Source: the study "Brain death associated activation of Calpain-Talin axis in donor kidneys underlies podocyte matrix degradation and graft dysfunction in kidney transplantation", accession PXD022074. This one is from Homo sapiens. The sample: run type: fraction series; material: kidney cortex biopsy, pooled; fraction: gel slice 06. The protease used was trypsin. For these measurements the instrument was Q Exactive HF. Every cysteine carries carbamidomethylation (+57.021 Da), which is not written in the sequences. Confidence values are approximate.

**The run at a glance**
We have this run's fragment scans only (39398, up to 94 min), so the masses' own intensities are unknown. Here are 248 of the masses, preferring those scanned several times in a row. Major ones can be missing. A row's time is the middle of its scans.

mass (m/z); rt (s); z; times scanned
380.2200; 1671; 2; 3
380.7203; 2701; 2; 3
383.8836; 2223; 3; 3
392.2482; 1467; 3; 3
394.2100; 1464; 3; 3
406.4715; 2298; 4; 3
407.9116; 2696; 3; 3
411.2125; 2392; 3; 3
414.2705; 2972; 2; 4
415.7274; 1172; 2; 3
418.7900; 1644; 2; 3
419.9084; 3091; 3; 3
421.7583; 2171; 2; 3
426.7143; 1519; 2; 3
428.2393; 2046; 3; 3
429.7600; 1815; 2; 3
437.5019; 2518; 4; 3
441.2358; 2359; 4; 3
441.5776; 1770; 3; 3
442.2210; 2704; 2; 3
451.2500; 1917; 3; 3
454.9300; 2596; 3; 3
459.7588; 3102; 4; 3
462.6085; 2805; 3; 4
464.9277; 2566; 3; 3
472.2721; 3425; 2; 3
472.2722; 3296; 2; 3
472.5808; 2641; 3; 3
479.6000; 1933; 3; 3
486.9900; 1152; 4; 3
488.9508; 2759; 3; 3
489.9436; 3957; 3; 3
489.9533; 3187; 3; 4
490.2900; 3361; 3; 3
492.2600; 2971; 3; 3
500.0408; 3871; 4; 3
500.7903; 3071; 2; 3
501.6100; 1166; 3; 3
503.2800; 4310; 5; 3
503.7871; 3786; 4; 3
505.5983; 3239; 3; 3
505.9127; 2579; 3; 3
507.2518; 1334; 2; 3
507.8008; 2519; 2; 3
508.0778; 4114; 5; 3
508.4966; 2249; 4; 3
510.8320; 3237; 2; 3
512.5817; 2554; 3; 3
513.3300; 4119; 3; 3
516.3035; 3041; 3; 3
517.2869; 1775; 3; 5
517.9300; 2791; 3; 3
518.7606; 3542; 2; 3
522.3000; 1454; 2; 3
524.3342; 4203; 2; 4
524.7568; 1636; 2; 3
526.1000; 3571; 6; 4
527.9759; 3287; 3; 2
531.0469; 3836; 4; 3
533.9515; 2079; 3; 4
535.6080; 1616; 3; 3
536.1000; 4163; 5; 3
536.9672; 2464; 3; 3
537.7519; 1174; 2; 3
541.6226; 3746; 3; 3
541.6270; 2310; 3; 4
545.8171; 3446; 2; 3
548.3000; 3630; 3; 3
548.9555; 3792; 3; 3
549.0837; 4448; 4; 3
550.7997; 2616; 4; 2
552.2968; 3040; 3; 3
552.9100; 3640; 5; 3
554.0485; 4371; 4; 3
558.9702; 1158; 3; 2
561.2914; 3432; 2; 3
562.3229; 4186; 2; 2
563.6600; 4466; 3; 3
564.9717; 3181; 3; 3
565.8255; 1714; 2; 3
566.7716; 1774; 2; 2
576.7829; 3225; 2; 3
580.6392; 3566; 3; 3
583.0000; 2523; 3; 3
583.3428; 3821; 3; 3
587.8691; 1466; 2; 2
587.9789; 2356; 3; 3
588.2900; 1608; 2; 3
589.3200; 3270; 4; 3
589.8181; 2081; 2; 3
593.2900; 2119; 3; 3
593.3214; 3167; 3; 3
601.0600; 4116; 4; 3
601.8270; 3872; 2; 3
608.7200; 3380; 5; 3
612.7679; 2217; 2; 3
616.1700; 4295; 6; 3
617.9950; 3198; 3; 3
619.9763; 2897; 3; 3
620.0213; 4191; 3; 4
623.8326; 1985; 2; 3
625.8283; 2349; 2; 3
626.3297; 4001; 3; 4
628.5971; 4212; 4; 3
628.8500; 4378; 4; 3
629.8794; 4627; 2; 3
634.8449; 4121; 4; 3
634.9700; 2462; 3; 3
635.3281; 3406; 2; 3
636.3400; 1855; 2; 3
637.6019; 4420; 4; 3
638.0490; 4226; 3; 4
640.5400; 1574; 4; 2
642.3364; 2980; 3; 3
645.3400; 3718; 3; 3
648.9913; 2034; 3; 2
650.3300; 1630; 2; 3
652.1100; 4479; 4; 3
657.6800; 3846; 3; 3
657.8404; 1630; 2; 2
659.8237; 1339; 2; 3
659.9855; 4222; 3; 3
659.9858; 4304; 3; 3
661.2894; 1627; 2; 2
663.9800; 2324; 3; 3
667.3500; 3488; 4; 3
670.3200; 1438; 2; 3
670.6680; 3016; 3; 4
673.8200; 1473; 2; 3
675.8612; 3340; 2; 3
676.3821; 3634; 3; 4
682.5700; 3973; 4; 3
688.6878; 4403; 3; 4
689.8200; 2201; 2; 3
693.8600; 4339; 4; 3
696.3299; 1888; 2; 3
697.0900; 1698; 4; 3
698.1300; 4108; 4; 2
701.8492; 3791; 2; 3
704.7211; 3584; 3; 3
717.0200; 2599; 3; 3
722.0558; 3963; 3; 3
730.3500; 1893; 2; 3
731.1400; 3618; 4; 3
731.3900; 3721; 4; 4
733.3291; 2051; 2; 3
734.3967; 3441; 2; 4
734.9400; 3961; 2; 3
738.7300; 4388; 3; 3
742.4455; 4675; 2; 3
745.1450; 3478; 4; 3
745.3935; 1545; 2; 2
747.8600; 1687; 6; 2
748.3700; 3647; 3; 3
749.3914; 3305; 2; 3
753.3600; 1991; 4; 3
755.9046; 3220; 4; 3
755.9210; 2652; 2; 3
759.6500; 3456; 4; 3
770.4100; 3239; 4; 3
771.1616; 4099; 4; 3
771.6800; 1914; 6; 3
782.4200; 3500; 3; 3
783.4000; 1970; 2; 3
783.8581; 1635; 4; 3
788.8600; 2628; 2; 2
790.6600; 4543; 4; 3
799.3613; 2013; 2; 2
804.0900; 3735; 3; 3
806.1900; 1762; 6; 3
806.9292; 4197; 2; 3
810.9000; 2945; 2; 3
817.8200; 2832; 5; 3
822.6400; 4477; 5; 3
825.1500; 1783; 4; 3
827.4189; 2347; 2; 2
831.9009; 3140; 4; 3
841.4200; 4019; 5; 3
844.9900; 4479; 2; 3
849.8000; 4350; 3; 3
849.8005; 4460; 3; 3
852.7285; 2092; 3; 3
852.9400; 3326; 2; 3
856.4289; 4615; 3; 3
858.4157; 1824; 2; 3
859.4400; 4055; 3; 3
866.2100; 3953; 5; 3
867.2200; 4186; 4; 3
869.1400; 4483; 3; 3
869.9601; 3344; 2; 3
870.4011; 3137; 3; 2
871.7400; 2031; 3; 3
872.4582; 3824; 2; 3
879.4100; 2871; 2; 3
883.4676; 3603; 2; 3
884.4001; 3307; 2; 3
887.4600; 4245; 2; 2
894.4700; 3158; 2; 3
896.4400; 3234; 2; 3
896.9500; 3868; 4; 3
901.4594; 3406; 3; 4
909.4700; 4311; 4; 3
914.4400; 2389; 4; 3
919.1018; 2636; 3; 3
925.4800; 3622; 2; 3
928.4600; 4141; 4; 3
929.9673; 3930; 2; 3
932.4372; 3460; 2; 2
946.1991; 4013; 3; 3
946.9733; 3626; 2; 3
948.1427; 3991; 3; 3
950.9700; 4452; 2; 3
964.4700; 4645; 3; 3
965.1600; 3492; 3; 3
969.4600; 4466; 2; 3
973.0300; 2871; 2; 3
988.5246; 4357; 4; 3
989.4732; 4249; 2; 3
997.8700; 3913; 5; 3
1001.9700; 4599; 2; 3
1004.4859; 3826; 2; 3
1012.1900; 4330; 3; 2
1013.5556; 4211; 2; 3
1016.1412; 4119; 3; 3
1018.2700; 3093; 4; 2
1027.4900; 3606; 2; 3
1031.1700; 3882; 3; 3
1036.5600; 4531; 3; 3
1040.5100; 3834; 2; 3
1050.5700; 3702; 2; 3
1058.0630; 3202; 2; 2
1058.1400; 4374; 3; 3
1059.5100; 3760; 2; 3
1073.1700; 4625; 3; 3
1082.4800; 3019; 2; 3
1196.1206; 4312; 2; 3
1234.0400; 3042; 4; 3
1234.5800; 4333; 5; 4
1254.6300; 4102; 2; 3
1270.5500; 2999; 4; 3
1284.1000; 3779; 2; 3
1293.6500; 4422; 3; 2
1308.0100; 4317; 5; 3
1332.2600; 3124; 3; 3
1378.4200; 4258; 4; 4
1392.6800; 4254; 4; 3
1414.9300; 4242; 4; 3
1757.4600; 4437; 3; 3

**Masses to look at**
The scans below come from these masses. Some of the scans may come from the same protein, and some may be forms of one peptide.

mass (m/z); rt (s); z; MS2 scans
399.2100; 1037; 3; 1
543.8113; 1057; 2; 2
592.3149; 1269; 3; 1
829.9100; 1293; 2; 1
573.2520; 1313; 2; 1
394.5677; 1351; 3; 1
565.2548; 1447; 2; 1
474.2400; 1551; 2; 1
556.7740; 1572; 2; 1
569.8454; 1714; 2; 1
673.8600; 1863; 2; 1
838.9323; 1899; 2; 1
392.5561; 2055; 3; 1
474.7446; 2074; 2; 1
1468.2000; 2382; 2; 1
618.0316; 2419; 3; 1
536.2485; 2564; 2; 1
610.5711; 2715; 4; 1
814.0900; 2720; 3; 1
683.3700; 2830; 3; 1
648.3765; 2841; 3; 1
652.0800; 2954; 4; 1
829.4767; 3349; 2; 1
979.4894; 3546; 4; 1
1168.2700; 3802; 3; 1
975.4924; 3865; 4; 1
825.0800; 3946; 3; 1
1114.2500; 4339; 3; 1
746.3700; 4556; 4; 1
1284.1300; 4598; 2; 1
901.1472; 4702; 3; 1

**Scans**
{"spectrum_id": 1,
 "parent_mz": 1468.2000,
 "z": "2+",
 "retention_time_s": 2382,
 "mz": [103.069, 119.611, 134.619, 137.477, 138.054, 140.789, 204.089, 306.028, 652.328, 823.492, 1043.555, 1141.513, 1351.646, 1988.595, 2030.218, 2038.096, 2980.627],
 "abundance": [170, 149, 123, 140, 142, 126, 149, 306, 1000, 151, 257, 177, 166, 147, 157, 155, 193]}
Putative peptide: IQVSSEKEAAPDAGAEPITADSDPAYSSK as its M+1 isotope, 0.55
Source protein: Cell cycle and apoptosis regulator protein 2 (CCAR2, Q8N163), if the peptide is right
Ion assignments:
- 652.328: y6
- 1141.513: y11
- 1351.646: y13
- 1043.555: b10

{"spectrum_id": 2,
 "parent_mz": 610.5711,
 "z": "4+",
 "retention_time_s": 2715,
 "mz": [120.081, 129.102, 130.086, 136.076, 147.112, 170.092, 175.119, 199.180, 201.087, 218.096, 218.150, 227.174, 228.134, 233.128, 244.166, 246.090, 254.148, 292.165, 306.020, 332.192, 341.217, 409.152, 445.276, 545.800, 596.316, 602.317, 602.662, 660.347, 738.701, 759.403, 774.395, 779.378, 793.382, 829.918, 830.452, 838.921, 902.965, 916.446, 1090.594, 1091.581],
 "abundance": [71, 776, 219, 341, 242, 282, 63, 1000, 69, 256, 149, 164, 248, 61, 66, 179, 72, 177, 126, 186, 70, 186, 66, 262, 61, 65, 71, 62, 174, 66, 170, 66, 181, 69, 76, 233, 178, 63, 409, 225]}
Putative peptide: IINMYKEIDQTPYKQEINAK, 0.99
Source protein: Aldehyde oxidase (AOX1, Q06278)
Ion assignments:
- 147.112: y1
- 218.150: y2
- 332.192: y3
- 445.276: y4
- 1090.594: y9
- 545.800: y9++
- 596.316: y10++
- 660.347: y11++
- 774.395: y13++
- 838.921: y14++
- 902.965: y15++
- 602.317: y15+++
- 227.174: b2
- 341.217: b3
- 129.102: y1-H2O
- 130.086: y1-NH3
- 829.918: y14-H2O++
- 199.180: a2
- 218.096: int(NM-CO)
- 228.134: int(IN)
- 246.090: int(NM)
- 292.165: int(YK)
- 409.152: int(NMY)
- 759.403: int(PYKQEI)
- 136.076: Imm-Y

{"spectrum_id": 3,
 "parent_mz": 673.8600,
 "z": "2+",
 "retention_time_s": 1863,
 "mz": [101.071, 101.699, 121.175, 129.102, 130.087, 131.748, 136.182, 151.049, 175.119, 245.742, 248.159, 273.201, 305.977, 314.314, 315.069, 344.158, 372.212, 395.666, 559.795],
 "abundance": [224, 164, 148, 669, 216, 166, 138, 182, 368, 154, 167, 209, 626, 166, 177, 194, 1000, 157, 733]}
Putative peptide: unassigned

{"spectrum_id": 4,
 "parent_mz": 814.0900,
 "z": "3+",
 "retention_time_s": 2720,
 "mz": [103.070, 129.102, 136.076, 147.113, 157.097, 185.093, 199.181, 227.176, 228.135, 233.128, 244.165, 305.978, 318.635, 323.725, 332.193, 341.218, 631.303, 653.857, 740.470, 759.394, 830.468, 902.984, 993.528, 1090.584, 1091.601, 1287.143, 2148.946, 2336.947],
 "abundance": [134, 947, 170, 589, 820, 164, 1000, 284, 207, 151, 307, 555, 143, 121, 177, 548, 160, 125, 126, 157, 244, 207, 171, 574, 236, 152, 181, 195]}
Putative peptide: IINMYKEIDQTPYKQEINAK as its M+1 isotope, 0.90
Source protein: Aldehyde oxidase (AOX1, Q06278)
Ion assignments:
- 147.113: y1
- 332.193: y3
- 830.468: y7
- 993.528: y8
- 1090.584: y9
- 902.984: y15++
- 227.176: b2
- 341.218: b3
- 129.102: y1-H2O
- 199.181: a2
- 228.135: int(IN)
- 136.076: Imm-Y

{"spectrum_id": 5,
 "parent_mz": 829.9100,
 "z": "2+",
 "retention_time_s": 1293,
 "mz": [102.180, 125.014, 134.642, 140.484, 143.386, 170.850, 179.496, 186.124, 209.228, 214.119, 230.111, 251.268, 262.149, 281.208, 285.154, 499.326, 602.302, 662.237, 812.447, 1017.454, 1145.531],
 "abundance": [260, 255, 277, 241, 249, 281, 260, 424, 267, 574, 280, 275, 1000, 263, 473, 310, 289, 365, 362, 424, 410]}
Putative peptide: NVATQKETNAAGPDSR, 0.90
Source protein: Selenocysteine insertion sequence-binding protein 2-like (SECISBP2L, Q93073)
Ion assignments:
- 262.149: y2
- 1017.454: y10
- 214.119: b2
- 285.154: b3
- 186.124: a2

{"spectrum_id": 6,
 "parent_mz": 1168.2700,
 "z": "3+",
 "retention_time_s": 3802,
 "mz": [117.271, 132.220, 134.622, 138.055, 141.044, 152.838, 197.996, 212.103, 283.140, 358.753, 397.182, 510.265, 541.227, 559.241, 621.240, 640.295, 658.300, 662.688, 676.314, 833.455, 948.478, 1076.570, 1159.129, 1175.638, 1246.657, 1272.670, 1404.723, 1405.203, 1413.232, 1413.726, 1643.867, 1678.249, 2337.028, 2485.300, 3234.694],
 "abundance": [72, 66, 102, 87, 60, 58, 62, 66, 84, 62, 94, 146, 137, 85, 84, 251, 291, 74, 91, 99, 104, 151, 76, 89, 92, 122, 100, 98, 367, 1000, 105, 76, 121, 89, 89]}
Putative peptide: GTSTETVPNANISGGSVVADLN[Deamidated]GLAVKDACQTLLK as its M+1 isotope, 0.45; or GTSTETVPNAN[Deamidated]ISGGSVVADLNGLAVKDACQTLLK as its M+1 isotope, 0.10; or GTSTETVPNANISGGSVVADLNGLAVKDACQTLLK as its M+2 isotope, 0.05
Source protein: Aldehyde oxidase (AOX1, Q06278), if the peptide is right
Ion assignments under the best match:
- 833.455: y7
- 948.478: y8
- 1076.570: y9
- 1175.638: y10
- 1272.670: y25++
- 1413.726: y28++
- 676.314: b7
- 1404.723: y28-H2O++
- 1405.203: y28-NH3++
- 559.241: b6-H2O
- 658.300: b7-H2O
- 212.103: int(PN)
- 283.140: int(PNA)
- 397.182: int(PNAN)
- 510.265: int(PNANI)

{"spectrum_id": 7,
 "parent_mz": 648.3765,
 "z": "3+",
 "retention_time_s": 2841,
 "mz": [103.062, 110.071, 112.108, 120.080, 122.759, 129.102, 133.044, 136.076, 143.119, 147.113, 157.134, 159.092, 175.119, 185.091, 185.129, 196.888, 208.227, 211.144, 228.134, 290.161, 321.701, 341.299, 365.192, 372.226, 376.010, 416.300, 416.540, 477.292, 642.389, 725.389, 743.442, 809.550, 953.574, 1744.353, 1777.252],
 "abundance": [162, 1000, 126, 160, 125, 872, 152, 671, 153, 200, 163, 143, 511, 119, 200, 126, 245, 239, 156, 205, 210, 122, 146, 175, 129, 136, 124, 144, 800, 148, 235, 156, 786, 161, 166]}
Putative peptide: GLHGPLTLNSPLTPEKIR, 0.90
Source protein: Aldehyde oxidase (AOX1, Q06278)
Ion assignments:
- 175.119: y1
- 416.300: y3
- 642.389: y5
- 321.701: y5++
- 743.442: y6
- 372.226: y6++
- 953.574: y8
- 477.292: y8++
- 365.192: b4
- 290.161: b3-H2O
- 143.119: a2
- 185.091: int(SP)
- 211.144: int(PL)
- 228.134: int(LN)
- 110.071: Imm-H

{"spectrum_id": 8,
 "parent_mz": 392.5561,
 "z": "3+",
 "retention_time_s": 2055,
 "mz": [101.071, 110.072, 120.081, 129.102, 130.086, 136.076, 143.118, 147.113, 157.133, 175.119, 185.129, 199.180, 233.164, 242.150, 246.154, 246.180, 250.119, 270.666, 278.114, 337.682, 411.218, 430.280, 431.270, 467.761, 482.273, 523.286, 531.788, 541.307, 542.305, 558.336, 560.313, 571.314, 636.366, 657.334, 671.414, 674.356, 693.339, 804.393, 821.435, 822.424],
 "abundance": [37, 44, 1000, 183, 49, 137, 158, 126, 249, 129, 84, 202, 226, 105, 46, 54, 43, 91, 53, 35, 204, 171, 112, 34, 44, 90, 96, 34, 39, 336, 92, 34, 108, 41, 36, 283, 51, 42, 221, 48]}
Putative peptide: LAGLFNEQRK, 0.99
Source protein: Hypoxia up-regulated protein 1 (HYOU1, Q9Y4L1)
Ion assignments:
- 147.113: y1
- 431.270: y3
- 560.313: y4
- 674.356: y5
- 337.682: y5++
- 821.435: y6
- 411.218: y6++
- 467.761: y7++
- 531.788: y9++
- 185.129: b2
- 242.150: b3
- 129.102: y1-H2O
- 130.086: y1-NH3
- 542.305: y4-H2O
- 657.334: y5-NH3
- 804.393: y6-NH3
- 157.133: a2
- 101.071: Imm-Q
- 120.081: Imm-F

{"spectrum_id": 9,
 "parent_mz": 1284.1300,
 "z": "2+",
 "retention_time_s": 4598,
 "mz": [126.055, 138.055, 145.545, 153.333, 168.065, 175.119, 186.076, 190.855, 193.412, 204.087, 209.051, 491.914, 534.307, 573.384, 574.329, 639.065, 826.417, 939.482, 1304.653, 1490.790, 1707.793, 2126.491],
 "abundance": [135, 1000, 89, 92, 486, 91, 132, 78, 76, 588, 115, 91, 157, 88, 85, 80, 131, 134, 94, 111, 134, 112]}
Putative peptide: GLGESGVFLGCSVFFAIHDAVSAAR, 0.90
Source protein: Aldehyde oxidase (AOX1, Q06278)
Ion assignments:
- 175.119: y1
- 574.329: y6
- 826.417: y8
- 1304.653: y12
- 1490.790: y14
- 1707.793: y16

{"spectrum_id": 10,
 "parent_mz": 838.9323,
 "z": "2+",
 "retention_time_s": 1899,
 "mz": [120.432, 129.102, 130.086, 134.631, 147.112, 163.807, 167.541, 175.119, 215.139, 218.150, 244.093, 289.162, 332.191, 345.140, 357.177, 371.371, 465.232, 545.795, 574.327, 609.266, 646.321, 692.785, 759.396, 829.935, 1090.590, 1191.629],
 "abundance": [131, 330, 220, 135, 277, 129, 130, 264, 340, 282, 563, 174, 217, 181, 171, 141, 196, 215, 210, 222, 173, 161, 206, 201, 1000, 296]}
Relative to scan 2, this peptide measures about 762.41 Da lighter. The peaks in common include scan 2's y1, y2, y3, y9 and y9++.
Putative peptide: EIDQTPYKQEINAK, 0.90
Source protein: Aldehyde oxidase (AOX1, Q06278)
Ion assignments:
- 147.112: y1
- 218.150: y2
- 332.191: y3
- 1090.590: y9
- 545.795: y9++
- 1191.629: y10
- 129.102: y1-H2O
- 130.086: y1-NH3
- 215.139: a2
- 244.093: int(DQ)
- 345.140: int(DQT)
- 357.177: int(IDQ)
- 646.321: int(PYKQE)
- 759.396: int(PYKQEI)

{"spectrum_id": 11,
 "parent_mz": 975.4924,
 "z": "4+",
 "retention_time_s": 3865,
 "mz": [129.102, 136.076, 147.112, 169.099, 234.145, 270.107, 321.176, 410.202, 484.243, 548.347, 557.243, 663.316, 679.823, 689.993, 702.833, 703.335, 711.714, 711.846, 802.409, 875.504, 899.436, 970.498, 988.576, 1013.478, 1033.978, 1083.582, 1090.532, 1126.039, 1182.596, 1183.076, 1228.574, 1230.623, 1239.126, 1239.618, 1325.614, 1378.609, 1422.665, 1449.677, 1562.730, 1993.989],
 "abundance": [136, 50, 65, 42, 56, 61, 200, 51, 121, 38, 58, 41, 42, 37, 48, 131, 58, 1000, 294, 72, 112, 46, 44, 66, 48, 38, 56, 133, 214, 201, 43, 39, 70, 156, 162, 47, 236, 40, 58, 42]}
Putative peptide: GPDQYKIPAICDMPTELHIALLPPSQNSNTLYSSK, 0.99
Source protein: Aldehyde oxidase (AOX1, Q06278)
Ion assignments:
- 147.112: y1
- 234.145: y2
- 321.176: y3
- 484.243: y4
- 899.436: y8
- 1013.478: y9
- 1228.574: y11
- 1325.614: y12
- 663.316: y12++
- 1422.665: y13
- 711.846: y13++
- 270.107: b3
- 802.409: b7
- 970.498: b9
- 1083.582: b10
- 679.823: b12++
- 1033.978: b18++
- 1090.532: b19++
- 1126.039: b20++
- 1182.596: b21++
- 1239.126: b22++
- 129.102: y1-H2O
- 702.833: y13-H2O++
- 703.335: y13-NH3++
- 1230.623: b22-NH3++
- 410.202: int(PPSQ)
- 136.076: Imm-Y
- 1239.618: b22++ isotope

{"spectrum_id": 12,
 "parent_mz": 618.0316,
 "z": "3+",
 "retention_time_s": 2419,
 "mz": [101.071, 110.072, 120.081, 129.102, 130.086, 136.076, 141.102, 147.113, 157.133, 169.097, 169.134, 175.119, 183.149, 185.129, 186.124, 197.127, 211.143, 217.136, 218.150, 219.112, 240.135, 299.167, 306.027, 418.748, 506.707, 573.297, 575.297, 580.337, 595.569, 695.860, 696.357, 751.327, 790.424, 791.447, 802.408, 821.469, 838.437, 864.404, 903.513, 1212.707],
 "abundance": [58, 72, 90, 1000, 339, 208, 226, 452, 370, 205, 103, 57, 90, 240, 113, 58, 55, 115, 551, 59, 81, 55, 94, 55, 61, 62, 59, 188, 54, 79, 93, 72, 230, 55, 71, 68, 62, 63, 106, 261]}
Putative peptide: LPATEKPVLLSKDIEAK, 0.99
Source protein: Hypoxia up-regulated protein 1 (HYOU1, Q9Y4L1)
Ion assignments:
- 147.113: y1
- 218.150: y2
- 575.297: y5
- 790.424: y7
- 903.513: y8
- 1212.707: y11
- 821.469: y15++
- 580.337: y16+++
- 211.143: b2
- 418.748: b8++
- 129.102: y1-H2O
- 130.086: y1-NH3
- 183.149: a2

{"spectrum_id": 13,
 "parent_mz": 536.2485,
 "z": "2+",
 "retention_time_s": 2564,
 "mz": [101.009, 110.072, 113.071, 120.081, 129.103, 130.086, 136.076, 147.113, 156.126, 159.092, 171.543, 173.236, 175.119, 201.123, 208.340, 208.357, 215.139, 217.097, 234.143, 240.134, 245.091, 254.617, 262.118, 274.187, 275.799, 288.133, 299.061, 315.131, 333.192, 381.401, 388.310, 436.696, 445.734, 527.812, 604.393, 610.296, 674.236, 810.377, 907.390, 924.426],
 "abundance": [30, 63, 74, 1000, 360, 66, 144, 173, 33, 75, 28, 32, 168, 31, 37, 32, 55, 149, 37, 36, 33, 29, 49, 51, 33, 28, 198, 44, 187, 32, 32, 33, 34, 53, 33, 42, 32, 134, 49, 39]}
Putative peptide: FNAENYWK, 0.99
Source protein: Aldehyde oxidase (AOX1, Q06278)
Ion assignments:
- 147.113: y1
- 333.192: y2
- 610.296: y4
- 810.377: y6
- 924.426: y7
- 262.118: b2
- 129.103: y1-H2O
- 130.086: y1-NH3
- 245.091: b2-NH3
- 315.131: int(NAE)
- 120.081: Imm-F
- 136.076: Imm-Y
- 159.092: Imm-W

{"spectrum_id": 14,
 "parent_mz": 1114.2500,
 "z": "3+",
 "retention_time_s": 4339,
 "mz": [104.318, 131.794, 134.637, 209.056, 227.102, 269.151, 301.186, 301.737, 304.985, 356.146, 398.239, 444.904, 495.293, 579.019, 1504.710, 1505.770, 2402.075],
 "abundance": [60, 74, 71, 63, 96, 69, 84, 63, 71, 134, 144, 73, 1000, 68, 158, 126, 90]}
Putative peptide: SLQYSRQEGLDGGLPEEVLFGNLDLLPPPGK as its M+2 isotope, 0.60
Source protein: Cell cycle and apoptosis regulator protein 2 (CCAR2, Q8N163), if the peptide is right
Ion assignments:
- 301.186: y3
- 398.239: y4
- 495.293: y5
- 1505.770: y28++
- 1504.710: b14
- 227.102: int(PE)
- 356.146: int(PEE)

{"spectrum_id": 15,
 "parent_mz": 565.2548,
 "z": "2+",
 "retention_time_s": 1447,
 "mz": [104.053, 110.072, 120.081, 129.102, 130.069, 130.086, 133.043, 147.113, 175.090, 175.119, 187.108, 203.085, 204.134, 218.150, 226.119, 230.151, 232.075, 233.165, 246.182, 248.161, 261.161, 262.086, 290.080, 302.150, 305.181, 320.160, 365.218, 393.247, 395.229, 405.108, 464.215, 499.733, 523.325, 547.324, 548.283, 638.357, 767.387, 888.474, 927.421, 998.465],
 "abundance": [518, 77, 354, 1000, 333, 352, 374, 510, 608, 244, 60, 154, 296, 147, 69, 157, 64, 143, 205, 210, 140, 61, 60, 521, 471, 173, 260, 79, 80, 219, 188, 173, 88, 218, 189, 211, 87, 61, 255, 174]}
Putative peptide: MACEDKFTK, 0.99
Source protein: Aldehyde oxidase (AOX1, Q06278)
Ion assignments:
- 147.113: y1
- 248.161: y2
- 395.229: y3
- 523.325: y4
- 638.357: y5
- 767.387: y6
- 927.421: y7
- 464.215: y7++
- 998.465: y8
- 499.733: y8++
- 203.085: b2
- 129.102: y1-H2O
- 130.086: y1-NH3
- 230.151: y2-H2O
- 175.090: a2
- 232.075: int(AC)
- 262.086: int(CE-CO)
- 290.080: int(CE)
- 405.108: int(CED)
- 104.053: Imm-M
- 120.081: Imm-F
- 133.043: Imm-C(cam)

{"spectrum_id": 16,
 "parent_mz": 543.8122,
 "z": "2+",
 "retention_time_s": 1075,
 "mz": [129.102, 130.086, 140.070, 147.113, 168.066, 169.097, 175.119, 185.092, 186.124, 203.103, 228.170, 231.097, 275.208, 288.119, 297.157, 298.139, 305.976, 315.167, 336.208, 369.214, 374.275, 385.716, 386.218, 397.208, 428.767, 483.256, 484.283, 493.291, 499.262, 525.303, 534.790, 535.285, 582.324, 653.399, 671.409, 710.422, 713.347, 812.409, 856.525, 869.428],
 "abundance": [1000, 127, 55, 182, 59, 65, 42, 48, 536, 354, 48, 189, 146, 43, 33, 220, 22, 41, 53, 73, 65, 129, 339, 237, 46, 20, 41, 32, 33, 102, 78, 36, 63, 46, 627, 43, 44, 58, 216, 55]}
Putative peptide: TEGKPAEVKK, 0.99
Source protein: Microtubule-associated protein 4 (MAP4, P27816)
Ion assignments:
- 147.113: y1
- 275.208: y2
- 374.275: y3
- 671.409: y6
- 336.208: y6++
- 856.525: y8
- 428.767: y8++
- 493.291: y9++
- 231.097: b2
- 288.119: b3
- 713.347: b7
- 812.409: b8
- 129.102: y1-H2O
- 130.086: y1-NH3
- 653.399: y6-H2O
- 484.283: y9-H2O++
- 203.103: a2
- 169.097: int(PA)
- 186.124: int(GK)
- 228.170: int(VK)
- 297.157: int(EGK-H2O)
- 298.139: int(PAE)
- 315.167: int(EGK)
- 397.208: int(PAEV)
- 525.303: int(PAEVK)

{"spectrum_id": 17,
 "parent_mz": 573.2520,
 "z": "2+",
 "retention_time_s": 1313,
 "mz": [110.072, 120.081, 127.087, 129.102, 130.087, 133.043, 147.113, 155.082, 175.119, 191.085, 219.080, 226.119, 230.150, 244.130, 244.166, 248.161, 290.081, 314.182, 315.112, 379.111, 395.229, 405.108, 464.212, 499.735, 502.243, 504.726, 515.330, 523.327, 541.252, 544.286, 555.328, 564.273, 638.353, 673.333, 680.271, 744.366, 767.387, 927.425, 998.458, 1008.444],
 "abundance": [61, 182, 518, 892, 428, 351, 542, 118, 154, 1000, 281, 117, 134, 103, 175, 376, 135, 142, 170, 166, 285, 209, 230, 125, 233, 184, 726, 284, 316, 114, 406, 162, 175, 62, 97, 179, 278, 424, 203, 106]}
Against scan 15, this peptide measures about 15.99 Da heavier. The peaks in common include scan 15's y3, y4, y5, y6, y7, y7++, y8 and y8++. Moved by the same mass: scan 15's b2 to 219.080.
Putative peptide: M[Oxidation]ACEDKFTK, 0.99
Source protein: Aldehyde oxidase (AOX1, Q06278)
Ion assignments:
- 147.113: y1
- 248.161: y2
- 395.229: y3
- 523.327: y4
- 638.353: y5
- 767.387: y6
- 927.425: y7
- 464.212: y7++
- 998.458: y8
- 499.735: y8++
- 219.080: b2
- 379.111: b3
- 129.102: y1-H2O
- 130.087: y1-NH3
- 230.150: y2-H2O
- 155.082: b2-CH4SO
- 315.112: b3-CH4SO
- 191.085: a2
- 541.252: parent-CH4SO++
- 244.130: int(DK)
- 290.081: int(CE)
- 405.108: int(CED)
- 120.081: Imm-F
- 133.043: Imm-C(cam)

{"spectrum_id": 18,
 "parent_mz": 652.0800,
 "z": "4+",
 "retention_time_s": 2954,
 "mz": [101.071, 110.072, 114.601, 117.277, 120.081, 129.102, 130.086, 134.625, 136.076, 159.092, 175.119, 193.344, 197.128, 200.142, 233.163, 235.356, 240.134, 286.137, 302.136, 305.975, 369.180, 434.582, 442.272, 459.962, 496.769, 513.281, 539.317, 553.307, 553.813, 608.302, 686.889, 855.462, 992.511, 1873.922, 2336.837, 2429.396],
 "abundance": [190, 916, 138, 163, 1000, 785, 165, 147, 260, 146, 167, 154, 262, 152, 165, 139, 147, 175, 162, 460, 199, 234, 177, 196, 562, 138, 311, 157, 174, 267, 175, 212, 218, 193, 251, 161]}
Putative peptide: not identified

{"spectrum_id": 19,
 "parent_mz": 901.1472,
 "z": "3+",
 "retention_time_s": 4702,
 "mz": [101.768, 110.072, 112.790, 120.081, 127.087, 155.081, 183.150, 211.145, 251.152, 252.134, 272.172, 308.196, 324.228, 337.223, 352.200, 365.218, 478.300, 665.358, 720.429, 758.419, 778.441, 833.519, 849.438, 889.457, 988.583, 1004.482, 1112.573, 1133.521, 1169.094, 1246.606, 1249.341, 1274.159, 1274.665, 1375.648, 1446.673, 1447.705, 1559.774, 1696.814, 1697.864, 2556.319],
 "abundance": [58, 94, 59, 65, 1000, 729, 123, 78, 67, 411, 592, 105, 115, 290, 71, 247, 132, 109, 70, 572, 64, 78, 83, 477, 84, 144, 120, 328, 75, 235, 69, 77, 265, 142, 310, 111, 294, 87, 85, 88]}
Putative peptide: GPPIILEATLHLAEIEDMPLFEPR, 0.99
Source protein: Inactive tyrosine-protein kinase 7 (PTK7, Q13308)
Ion assignments:
- 272.172: y2
- 758.419: y6
- 889.457: y7
- 1004.482: y8
- 1133.521: y9
- 1246.606: y10
- 1375.648: y11
- 1446.673: y12
- 1559.774: y13
- 1696.814: y14
- 1112.573: y19++
- 1169.094: y20++
- 1274.159: y22++
- 155.081: b2
- 252.134: b3
- 365.218: b4
- 478.300: b5
- 720.429: b7
- 127.087: a2
- 337.223: a4
- 183.150: int(PI-CO)
- 211.145: int(PI)
- 251.152: int(LH)
- 308.196: int(PPI)
- 324.228: int(PII)
- 110.072: Imm-H
- 120.081: Imm-F

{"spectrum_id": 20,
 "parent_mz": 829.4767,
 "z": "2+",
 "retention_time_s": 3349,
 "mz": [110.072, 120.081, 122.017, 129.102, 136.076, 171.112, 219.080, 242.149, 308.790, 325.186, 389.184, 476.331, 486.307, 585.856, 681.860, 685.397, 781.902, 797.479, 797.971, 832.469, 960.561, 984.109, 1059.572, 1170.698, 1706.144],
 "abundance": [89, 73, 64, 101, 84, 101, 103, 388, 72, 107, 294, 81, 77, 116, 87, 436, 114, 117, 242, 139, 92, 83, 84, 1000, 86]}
Putative peptide: GLAM[Oxidation]VPLKFPVGLGSR, 0.90
Source protein: Aldehyde oxidase (AOX1, Q06278)
Ion assignments:
- 685.397: y7
- 832.469: y8
- 960.561: y9
- 1170.698: y11
- 585.856: y11++
- 171.112: b2
- 242.149: b3
- 389.184: b4
- 325.186: b4-CH4SO
- 797.479: parent-CH4SO++
- 219.080: int(AM[Oxidation])
- 486.307: int(PLKF)
- 120.081: Imm-F

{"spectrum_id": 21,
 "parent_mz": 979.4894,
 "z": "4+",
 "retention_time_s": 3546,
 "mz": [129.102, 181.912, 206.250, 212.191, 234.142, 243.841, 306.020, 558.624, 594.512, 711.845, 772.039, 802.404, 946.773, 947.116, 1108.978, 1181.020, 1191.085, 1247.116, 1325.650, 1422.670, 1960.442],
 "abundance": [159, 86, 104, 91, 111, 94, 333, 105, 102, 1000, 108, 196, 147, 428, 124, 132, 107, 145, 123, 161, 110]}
Against scan 11, this peptide measures about 15.99 Da heavier. Recurring here: scan 11's b7, y2, y13 and y13++. Shifted by that mass, divided by the ion's charge: scan 11's b22++ to 1247.116.
Putative peptide: GPDQYKIPAICDM[Oxidation]PTELHIALLPPSQNSNTLYSSK, 0.60
Source protein: Aldehyde oxidase (AOX1, Q06278), if the peptide is right
Ion assignments:
- 234.142: y2
- 1422.670: y13
- 711.845: y13++
- 802.404: b7
- 1247.116: b22++
- 129.102: y1-H2O

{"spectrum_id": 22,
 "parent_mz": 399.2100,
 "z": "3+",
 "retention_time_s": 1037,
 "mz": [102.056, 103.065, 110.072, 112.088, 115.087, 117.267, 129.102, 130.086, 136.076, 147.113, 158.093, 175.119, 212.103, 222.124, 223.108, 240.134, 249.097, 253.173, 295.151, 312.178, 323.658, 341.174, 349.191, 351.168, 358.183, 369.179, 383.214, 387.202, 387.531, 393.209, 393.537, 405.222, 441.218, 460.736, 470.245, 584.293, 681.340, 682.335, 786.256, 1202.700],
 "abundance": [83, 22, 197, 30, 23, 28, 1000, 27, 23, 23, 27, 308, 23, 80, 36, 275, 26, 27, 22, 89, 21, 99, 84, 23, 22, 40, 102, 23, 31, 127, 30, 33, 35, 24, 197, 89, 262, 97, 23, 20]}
Putative peptide: EKEKPNSAHR, 0.99
Source protein: Protein diaphanous homolog 1 (DIAPH1, O60610)
Ion assignments:
- 175.119: y1
- 312.178: y2
- 383.214: y3
- 470.245: y4
- 584.293: y5
- 681.340: y6
- 341.174: y6++
- 405.222: y7++
- 158.093: y1-NH3
- 295.151: y2-NH3
- 460.736: y8-H2O++
- 240.134: b2-H2O
- 369.179: b3-H2O
- 102.056: a1
- 393.209: parent-H2O+++
- 393.537: parent-NH3+++
- 212.103: int(PN)
- 110.072: Imm-H
- 112.088: Imm-R-NH3

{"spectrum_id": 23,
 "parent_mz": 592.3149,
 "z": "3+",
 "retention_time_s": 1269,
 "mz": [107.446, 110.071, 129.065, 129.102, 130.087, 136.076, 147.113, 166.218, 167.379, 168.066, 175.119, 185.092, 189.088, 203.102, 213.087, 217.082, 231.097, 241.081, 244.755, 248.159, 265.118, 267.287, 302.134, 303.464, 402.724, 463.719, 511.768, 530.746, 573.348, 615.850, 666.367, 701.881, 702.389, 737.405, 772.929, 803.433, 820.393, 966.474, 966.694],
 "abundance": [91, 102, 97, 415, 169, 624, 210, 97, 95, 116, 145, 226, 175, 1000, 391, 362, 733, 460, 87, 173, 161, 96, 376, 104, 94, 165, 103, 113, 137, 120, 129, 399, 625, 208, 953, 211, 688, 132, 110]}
Putative peptide: TEAAATTRKPESNAVTK, 0.90
Source protein: Microtubule-associated protein 4 (MAP4, P27816)
Ion assignments:
- 147.113: y1
- 248.159: y2
- 666.367: y12++
- 701.881: y13++
- 737.405: y14++
- 772.929: y15++
- 231.097: b2
- 302.134: b3
- 129.102: y1-H2O
- 130.087: y1-NH3
- 213.087: b2-H2O
- 203.102: a2
- 189.088: int(ES-CO)
- 217.082: int(ES)
- 702.389: y13++ isotope

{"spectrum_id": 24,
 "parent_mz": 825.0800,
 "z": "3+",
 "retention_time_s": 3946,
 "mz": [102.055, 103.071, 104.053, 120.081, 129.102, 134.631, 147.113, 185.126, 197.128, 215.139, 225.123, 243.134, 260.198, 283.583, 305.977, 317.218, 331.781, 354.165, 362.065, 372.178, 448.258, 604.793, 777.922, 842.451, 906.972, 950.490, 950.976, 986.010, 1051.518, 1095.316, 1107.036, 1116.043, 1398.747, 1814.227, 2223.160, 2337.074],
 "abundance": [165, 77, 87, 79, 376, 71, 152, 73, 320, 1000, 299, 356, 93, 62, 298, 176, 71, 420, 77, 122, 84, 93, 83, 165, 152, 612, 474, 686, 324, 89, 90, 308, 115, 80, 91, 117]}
Putative peptide: EIEMASEERPPAQALEIMMGLK, 0.99
Source protein: Microtubule-associated protein 4 (MAP4, P27816)
Ion assignments:
- 147.113: y1
- 260.198: y2
- 317.218: y3
- 448.258: y4
- 1398.747: y13
- 777.922: y14++
- 842.451: y15++
- 906.972: y16++
- 950.490: y17++
- 986.010: y18++
- 1051.518: y19++
- 1116.043: y20++
- 243.134: b2
- 372.178: b3
- 129.102: y1-H2O
- 1107.036: y20-H2O++
- 225.123: b2-H2O
- 354.165: b3-H2O
- 102.055: a1
- 215.139: a2
- 104.053: Imm-M

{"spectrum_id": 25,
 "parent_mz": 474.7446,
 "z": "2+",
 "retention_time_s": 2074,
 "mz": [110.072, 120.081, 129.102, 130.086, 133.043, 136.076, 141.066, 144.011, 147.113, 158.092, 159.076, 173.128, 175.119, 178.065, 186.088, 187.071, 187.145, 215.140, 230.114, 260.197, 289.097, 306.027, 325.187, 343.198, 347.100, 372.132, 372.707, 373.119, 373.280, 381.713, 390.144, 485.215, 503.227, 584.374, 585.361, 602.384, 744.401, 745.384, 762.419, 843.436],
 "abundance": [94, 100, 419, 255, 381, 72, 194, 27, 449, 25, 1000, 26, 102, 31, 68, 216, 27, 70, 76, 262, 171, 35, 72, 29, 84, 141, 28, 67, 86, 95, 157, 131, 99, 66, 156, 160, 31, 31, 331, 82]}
Putative peptide: DACQTLLK, 0.99
Source protein: Aldehyde oxidase (AOX1, Q06278)
Ion assignments:
- 147.113: y1
- 260.197: y2
- 373.280: y3
- 602.384: y5
- 762.419: y6
- 381.713: y6++
- 187.071: b2
- 347.100: b3
- 129.102: y1-H2O
- 130.086: y1-NH3
- 584.374: y5-H2O
- 585.361: y5-NH3
- 744.401: y6-H2O
- 745.384: y6-NH3
- 372.707: y6-H2O++
- 159.076: a2
- 187.145: int(TL-CO)
- 215.140: int(TL)
- 230.114: int(QT)
- 289.097: int(CQ)
- 325.187: int(QTL-H2O)
- 343.198: int(QTL)
- 372.132: int(CQT-H2O)
- 390.144: int(CQT)
- 503.227: int(CQTL)
- 133.043: Imm-C(cam)

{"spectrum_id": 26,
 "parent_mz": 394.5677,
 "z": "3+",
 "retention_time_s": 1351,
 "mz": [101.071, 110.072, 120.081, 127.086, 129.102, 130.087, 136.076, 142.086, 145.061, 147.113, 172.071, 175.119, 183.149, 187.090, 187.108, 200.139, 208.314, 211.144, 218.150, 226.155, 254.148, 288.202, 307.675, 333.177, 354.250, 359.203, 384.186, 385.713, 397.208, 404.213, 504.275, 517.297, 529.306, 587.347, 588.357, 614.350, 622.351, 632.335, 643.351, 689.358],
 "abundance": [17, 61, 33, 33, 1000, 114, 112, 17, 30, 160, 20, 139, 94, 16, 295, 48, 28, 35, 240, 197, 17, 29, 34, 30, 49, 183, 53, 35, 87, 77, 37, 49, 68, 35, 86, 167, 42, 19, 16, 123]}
Putative peptide: DVKPKPIADAK, 0.99
Source protein: Microtubule-associated protein 4 (MAP4, P27816)
Ion assignments:
- 147.113: y1
- 218.150: y2
- 333.177: y3
- 404.213: y4
- 517.297: y5
- 614.350: y6
- 307.675: y6++
- 129.102: y1-H2O
- 130.087: y1-NH3
- 200.139: y2-H2O
- 187.108: a2
- 354.250: int(KPK)
- 397.208: int(PIAD)
- 622.351: int(PKPIAD)

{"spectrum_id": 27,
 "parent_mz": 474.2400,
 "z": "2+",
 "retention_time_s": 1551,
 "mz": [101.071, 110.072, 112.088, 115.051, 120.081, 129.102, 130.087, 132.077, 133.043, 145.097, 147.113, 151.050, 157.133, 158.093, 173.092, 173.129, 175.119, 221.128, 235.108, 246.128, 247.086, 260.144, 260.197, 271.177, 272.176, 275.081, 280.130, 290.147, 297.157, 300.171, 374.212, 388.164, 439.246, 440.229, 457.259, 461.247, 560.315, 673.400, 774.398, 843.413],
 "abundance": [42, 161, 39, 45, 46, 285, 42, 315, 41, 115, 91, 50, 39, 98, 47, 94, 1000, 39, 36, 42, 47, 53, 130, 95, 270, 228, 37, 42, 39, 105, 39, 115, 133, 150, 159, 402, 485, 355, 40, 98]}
Putative peptide: NCLVSAQR, 0.99
Source protein: Inactive tyrosine-protein kinase 7 (PTK7, Q13308)
Ion assignments:
- 175.119: y1
- 374.212: y3
- 461.247: y4
- 560.315: y5
- 673.400: y6
- 275.081: b2
- 388.164: b3
- 158.093: y1-NH3
- 247.086: a2
- 101.071: Imm-Q
- 112.088: Imm-R-NH3
- 133.043: Imm-C(cam)

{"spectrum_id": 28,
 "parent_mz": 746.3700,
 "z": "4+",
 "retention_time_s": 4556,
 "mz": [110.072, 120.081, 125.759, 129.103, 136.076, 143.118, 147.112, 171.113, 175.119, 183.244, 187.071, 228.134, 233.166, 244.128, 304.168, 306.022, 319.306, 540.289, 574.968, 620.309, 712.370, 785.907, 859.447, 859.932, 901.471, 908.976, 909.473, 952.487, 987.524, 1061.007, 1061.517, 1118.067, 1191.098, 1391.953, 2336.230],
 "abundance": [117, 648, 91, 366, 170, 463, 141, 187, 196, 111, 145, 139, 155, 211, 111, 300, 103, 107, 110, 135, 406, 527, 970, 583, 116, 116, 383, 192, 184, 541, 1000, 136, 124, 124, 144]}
Putative peptide: GLGESGVFLGCSVFFAIHDAVSAARQER as its M+2 isotope, 0.90
Source protein: Aldehyde oxidase (AOX1, Q06278)
Ion assignments:
- 175.119: y1
- 987.524: y9
- 620.309: y11++
- 712.370: y13++
- 785.907: y14++
- 859.447: y15++
- 908.976: y16++
- 952.487: y17++
- 1061.007: y19++
- 1191.098: y21++
- 171.113: b2
- 228.134: b3
- 143.118: a2
- 187.071: int(GE)
- 244.128: int(SGV)
- 110.072: Imm-H
- 120.081: Imm-F
- 909.473: y16++ isotope
- 1061.517: y19++ isotope

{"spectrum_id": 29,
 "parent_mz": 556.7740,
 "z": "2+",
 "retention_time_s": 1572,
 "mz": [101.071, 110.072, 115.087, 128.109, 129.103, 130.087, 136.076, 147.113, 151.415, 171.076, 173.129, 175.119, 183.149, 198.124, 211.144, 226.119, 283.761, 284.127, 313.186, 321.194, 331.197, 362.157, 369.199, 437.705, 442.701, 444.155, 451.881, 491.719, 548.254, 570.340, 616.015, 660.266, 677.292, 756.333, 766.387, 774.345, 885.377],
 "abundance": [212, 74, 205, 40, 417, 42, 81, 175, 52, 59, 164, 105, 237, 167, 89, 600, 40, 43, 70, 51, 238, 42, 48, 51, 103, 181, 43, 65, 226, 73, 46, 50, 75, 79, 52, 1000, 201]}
Putative peptide: LPQPEGCPSK, 0.99
Source protein: Inactive tyrosine-protein kinase 7 (PTK7, Q13308)
Ion assignments:
- 147.113: y1
- 331.197: y3
- 548.254: y5
- 677.292: y6
- 774.345: y7
- 211.144: b2
- 129.103: y1-H2O
- 130.087: y1-NH3
- 313.186: y3-H2O
- 660.266: y6-NH3
- 756.333: y7-H2O
- 885.377: y8-NH3
- 442.701: y8-H2O++
- 491.719: y9-NH3++
- 321.194: b3-H2O
- 183.149: a2
- 198.124: int(PQ-CO)
- 226.119: int(PQ)
- 284.127: int(PEG)
- 444.155: int(PEGC)
- 101.071: Imm-Q

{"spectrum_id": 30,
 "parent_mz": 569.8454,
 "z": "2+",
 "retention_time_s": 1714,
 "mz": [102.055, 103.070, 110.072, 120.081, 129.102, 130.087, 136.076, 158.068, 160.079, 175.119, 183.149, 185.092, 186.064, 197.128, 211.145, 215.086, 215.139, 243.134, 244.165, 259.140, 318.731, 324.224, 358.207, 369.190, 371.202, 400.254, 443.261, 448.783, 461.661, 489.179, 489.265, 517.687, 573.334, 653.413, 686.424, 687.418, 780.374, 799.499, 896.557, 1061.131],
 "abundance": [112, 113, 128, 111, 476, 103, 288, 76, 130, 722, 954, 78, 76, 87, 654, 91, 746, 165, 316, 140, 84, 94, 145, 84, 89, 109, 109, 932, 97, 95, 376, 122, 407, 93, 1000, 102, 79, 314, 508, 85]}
Putative peptide: LEPIISKNPK, 0.99
Source protein: Aldehyde oxidase (AOX1, Q06278)
Ion assignments:
- 244.165: y2
- 358.207: y3
- 573.334: y5
- 686.424: y6
- 799.499: y7
- 400.254: y7++
- 896.557: y8
- 448.783: y8++
- 243.134: b2
- 129.102: y1-H2O
- 130.087: y1-NH3
- 215.139: a2
- 183.149: int(PI-CO)
- 211.145: int(PI)
- 443.261: int(ISKN)
- 102.055: Imm-E

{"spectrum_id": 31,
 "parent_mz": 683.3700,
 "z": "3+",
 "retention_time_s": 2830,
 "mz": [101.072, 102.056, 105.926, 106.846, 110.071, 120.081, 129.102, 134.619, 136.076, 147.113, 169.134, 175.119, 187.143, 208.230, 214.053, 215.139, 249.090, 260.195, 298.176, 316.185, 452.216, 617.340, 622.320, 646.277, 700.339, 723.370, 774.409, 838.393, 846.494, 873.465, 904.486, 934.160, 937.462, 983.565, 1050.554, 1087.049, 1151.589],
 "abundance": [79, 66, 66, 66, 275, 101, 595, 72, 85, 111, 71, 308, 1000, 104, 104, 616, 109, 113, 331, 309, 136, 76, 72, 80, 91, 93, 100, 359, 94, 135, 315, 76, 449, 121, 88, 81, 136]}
Putative peptide: no peptide assigned

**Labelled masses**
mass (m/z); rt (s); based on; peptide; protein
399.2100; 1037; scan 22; EKEKPNSAHR; DIAPH1
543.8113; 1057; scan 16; TEGKPAEVKK; MAP4
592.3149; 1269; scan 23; TEAAATTRKPESNAVTK; MAP4
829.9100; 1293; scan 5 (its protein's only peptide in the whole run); NVATQKETNAAGPDSR; SECISBP2L (rests on one peptide)
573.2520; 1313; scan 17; M[Oxidation]ACEDKFTK; AOX1
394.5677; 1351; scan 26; DVKPKPIADAK; MAP4
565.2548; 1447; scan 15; MACEDKFTK; AOX1
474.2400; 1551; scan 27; NCLVSAQR; PTK7
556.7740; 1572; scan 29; LPQPEGCPSK; PTK7
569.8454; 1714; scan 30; LEPIISKNPK; AOX1
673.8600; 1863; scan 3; unlabelled; -
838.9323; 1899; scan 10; EIDQTPYKQEINAK; AOX1
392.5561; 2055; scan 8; LAGLFNEQRK; HYOU1
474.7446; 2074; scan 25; DACQTLLK; AOX1
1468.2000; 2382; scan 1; IQVSSEKEAAPDAGAEPITADSDPAYSSK as its M+1 isotope (uncertain); CCAR2, if the peptide is right
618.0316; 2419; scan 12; LPATEKPVLLSKDIEAK; HYOU1
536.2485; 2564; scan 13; FNAENYWK; AOX1
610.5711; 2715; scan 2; IINMYKEIDQTPYKQEINAK; AOX1
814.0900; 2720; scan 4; IINMYKEIDQTPYKQEINAK as its M+1 isotope; AOX1
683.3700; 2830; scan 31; unlabelled; -
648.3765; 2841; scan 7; GLHGPLTLNSPLTPEKIR; AOX1
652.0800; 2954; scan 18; unlabelled; -
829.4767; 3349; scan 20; GLAM[Oxidation]VPLKFPVGLGSR; AOX1
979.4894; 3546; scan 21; GPDQYKIPAICDM[Oxidation]PTELHIALLPPSQNSNTLYSSK (uncertain); AOX1, if the peptide is right
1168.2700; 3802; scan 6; GTSTETVPNANISGGSVVADLN[Deamidated]GLAVKDACQTLLK as its M+1 isotope (only a guess); AOX1, if the peptide is right
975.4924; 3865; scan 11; GPDQYKIPAICDMPTELHIALLPPSQNSNTLYSSK; AOX1
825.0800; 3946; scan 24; EIEMASEERPPAQALEIMMGLK; MAP4
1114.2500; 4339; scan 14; SLQYSRQEGLDGGLPEEVLFGNLDLLPPPGK as its M+2 isotope (uncertain); CCAR2, if the peptide is right
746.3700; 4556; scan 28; GLGESGVFLGCSVFFAIHDAVSAARQER as its M+2 isotope; AOX1
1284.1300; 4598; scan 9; GLGESGVFLGCSVFFAIHDAVSAAR; AOX1
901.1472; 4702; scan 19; GPPIILEATLHLAEIEDMPLFEPR; PTK7

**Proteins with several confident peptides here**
- Scans 2, 4, 7, 9, 10, 11, 13, 15, 17, 20, 25, 28 and 30: 11 peptides of Aldehyde oxidase (AOX1, Q06278). These scans cover residues 952-971, 996-1003, 1006-1021, 1101-1108, 1110-1119 and 1232-1321 of its 1338 residues. Scans 6 and 21 may belong here too.
- Scans 8 and 12: 2 peptides of Hypoxia up-regulated protein 1 (HYOU1, Q9Y4L1). These scans cover residues 283-292 and 878-894 of its 999 residues.
- Scans 16, 23, 24 and 26: 4 peptides of Microtubule-associated protein 4 (MAP4, P27816). These scans cover residues 225-246, 770-780, 839-848 and 960-976 of its 1152 residues.
- Scans 19, 27 and 29: 3 peptides of Inactive tyrosine-protein kinase 7 (PTK7, Q13308). These scans cover residues 308-331, 935-942 and 1026-1035 of its 1070 residues.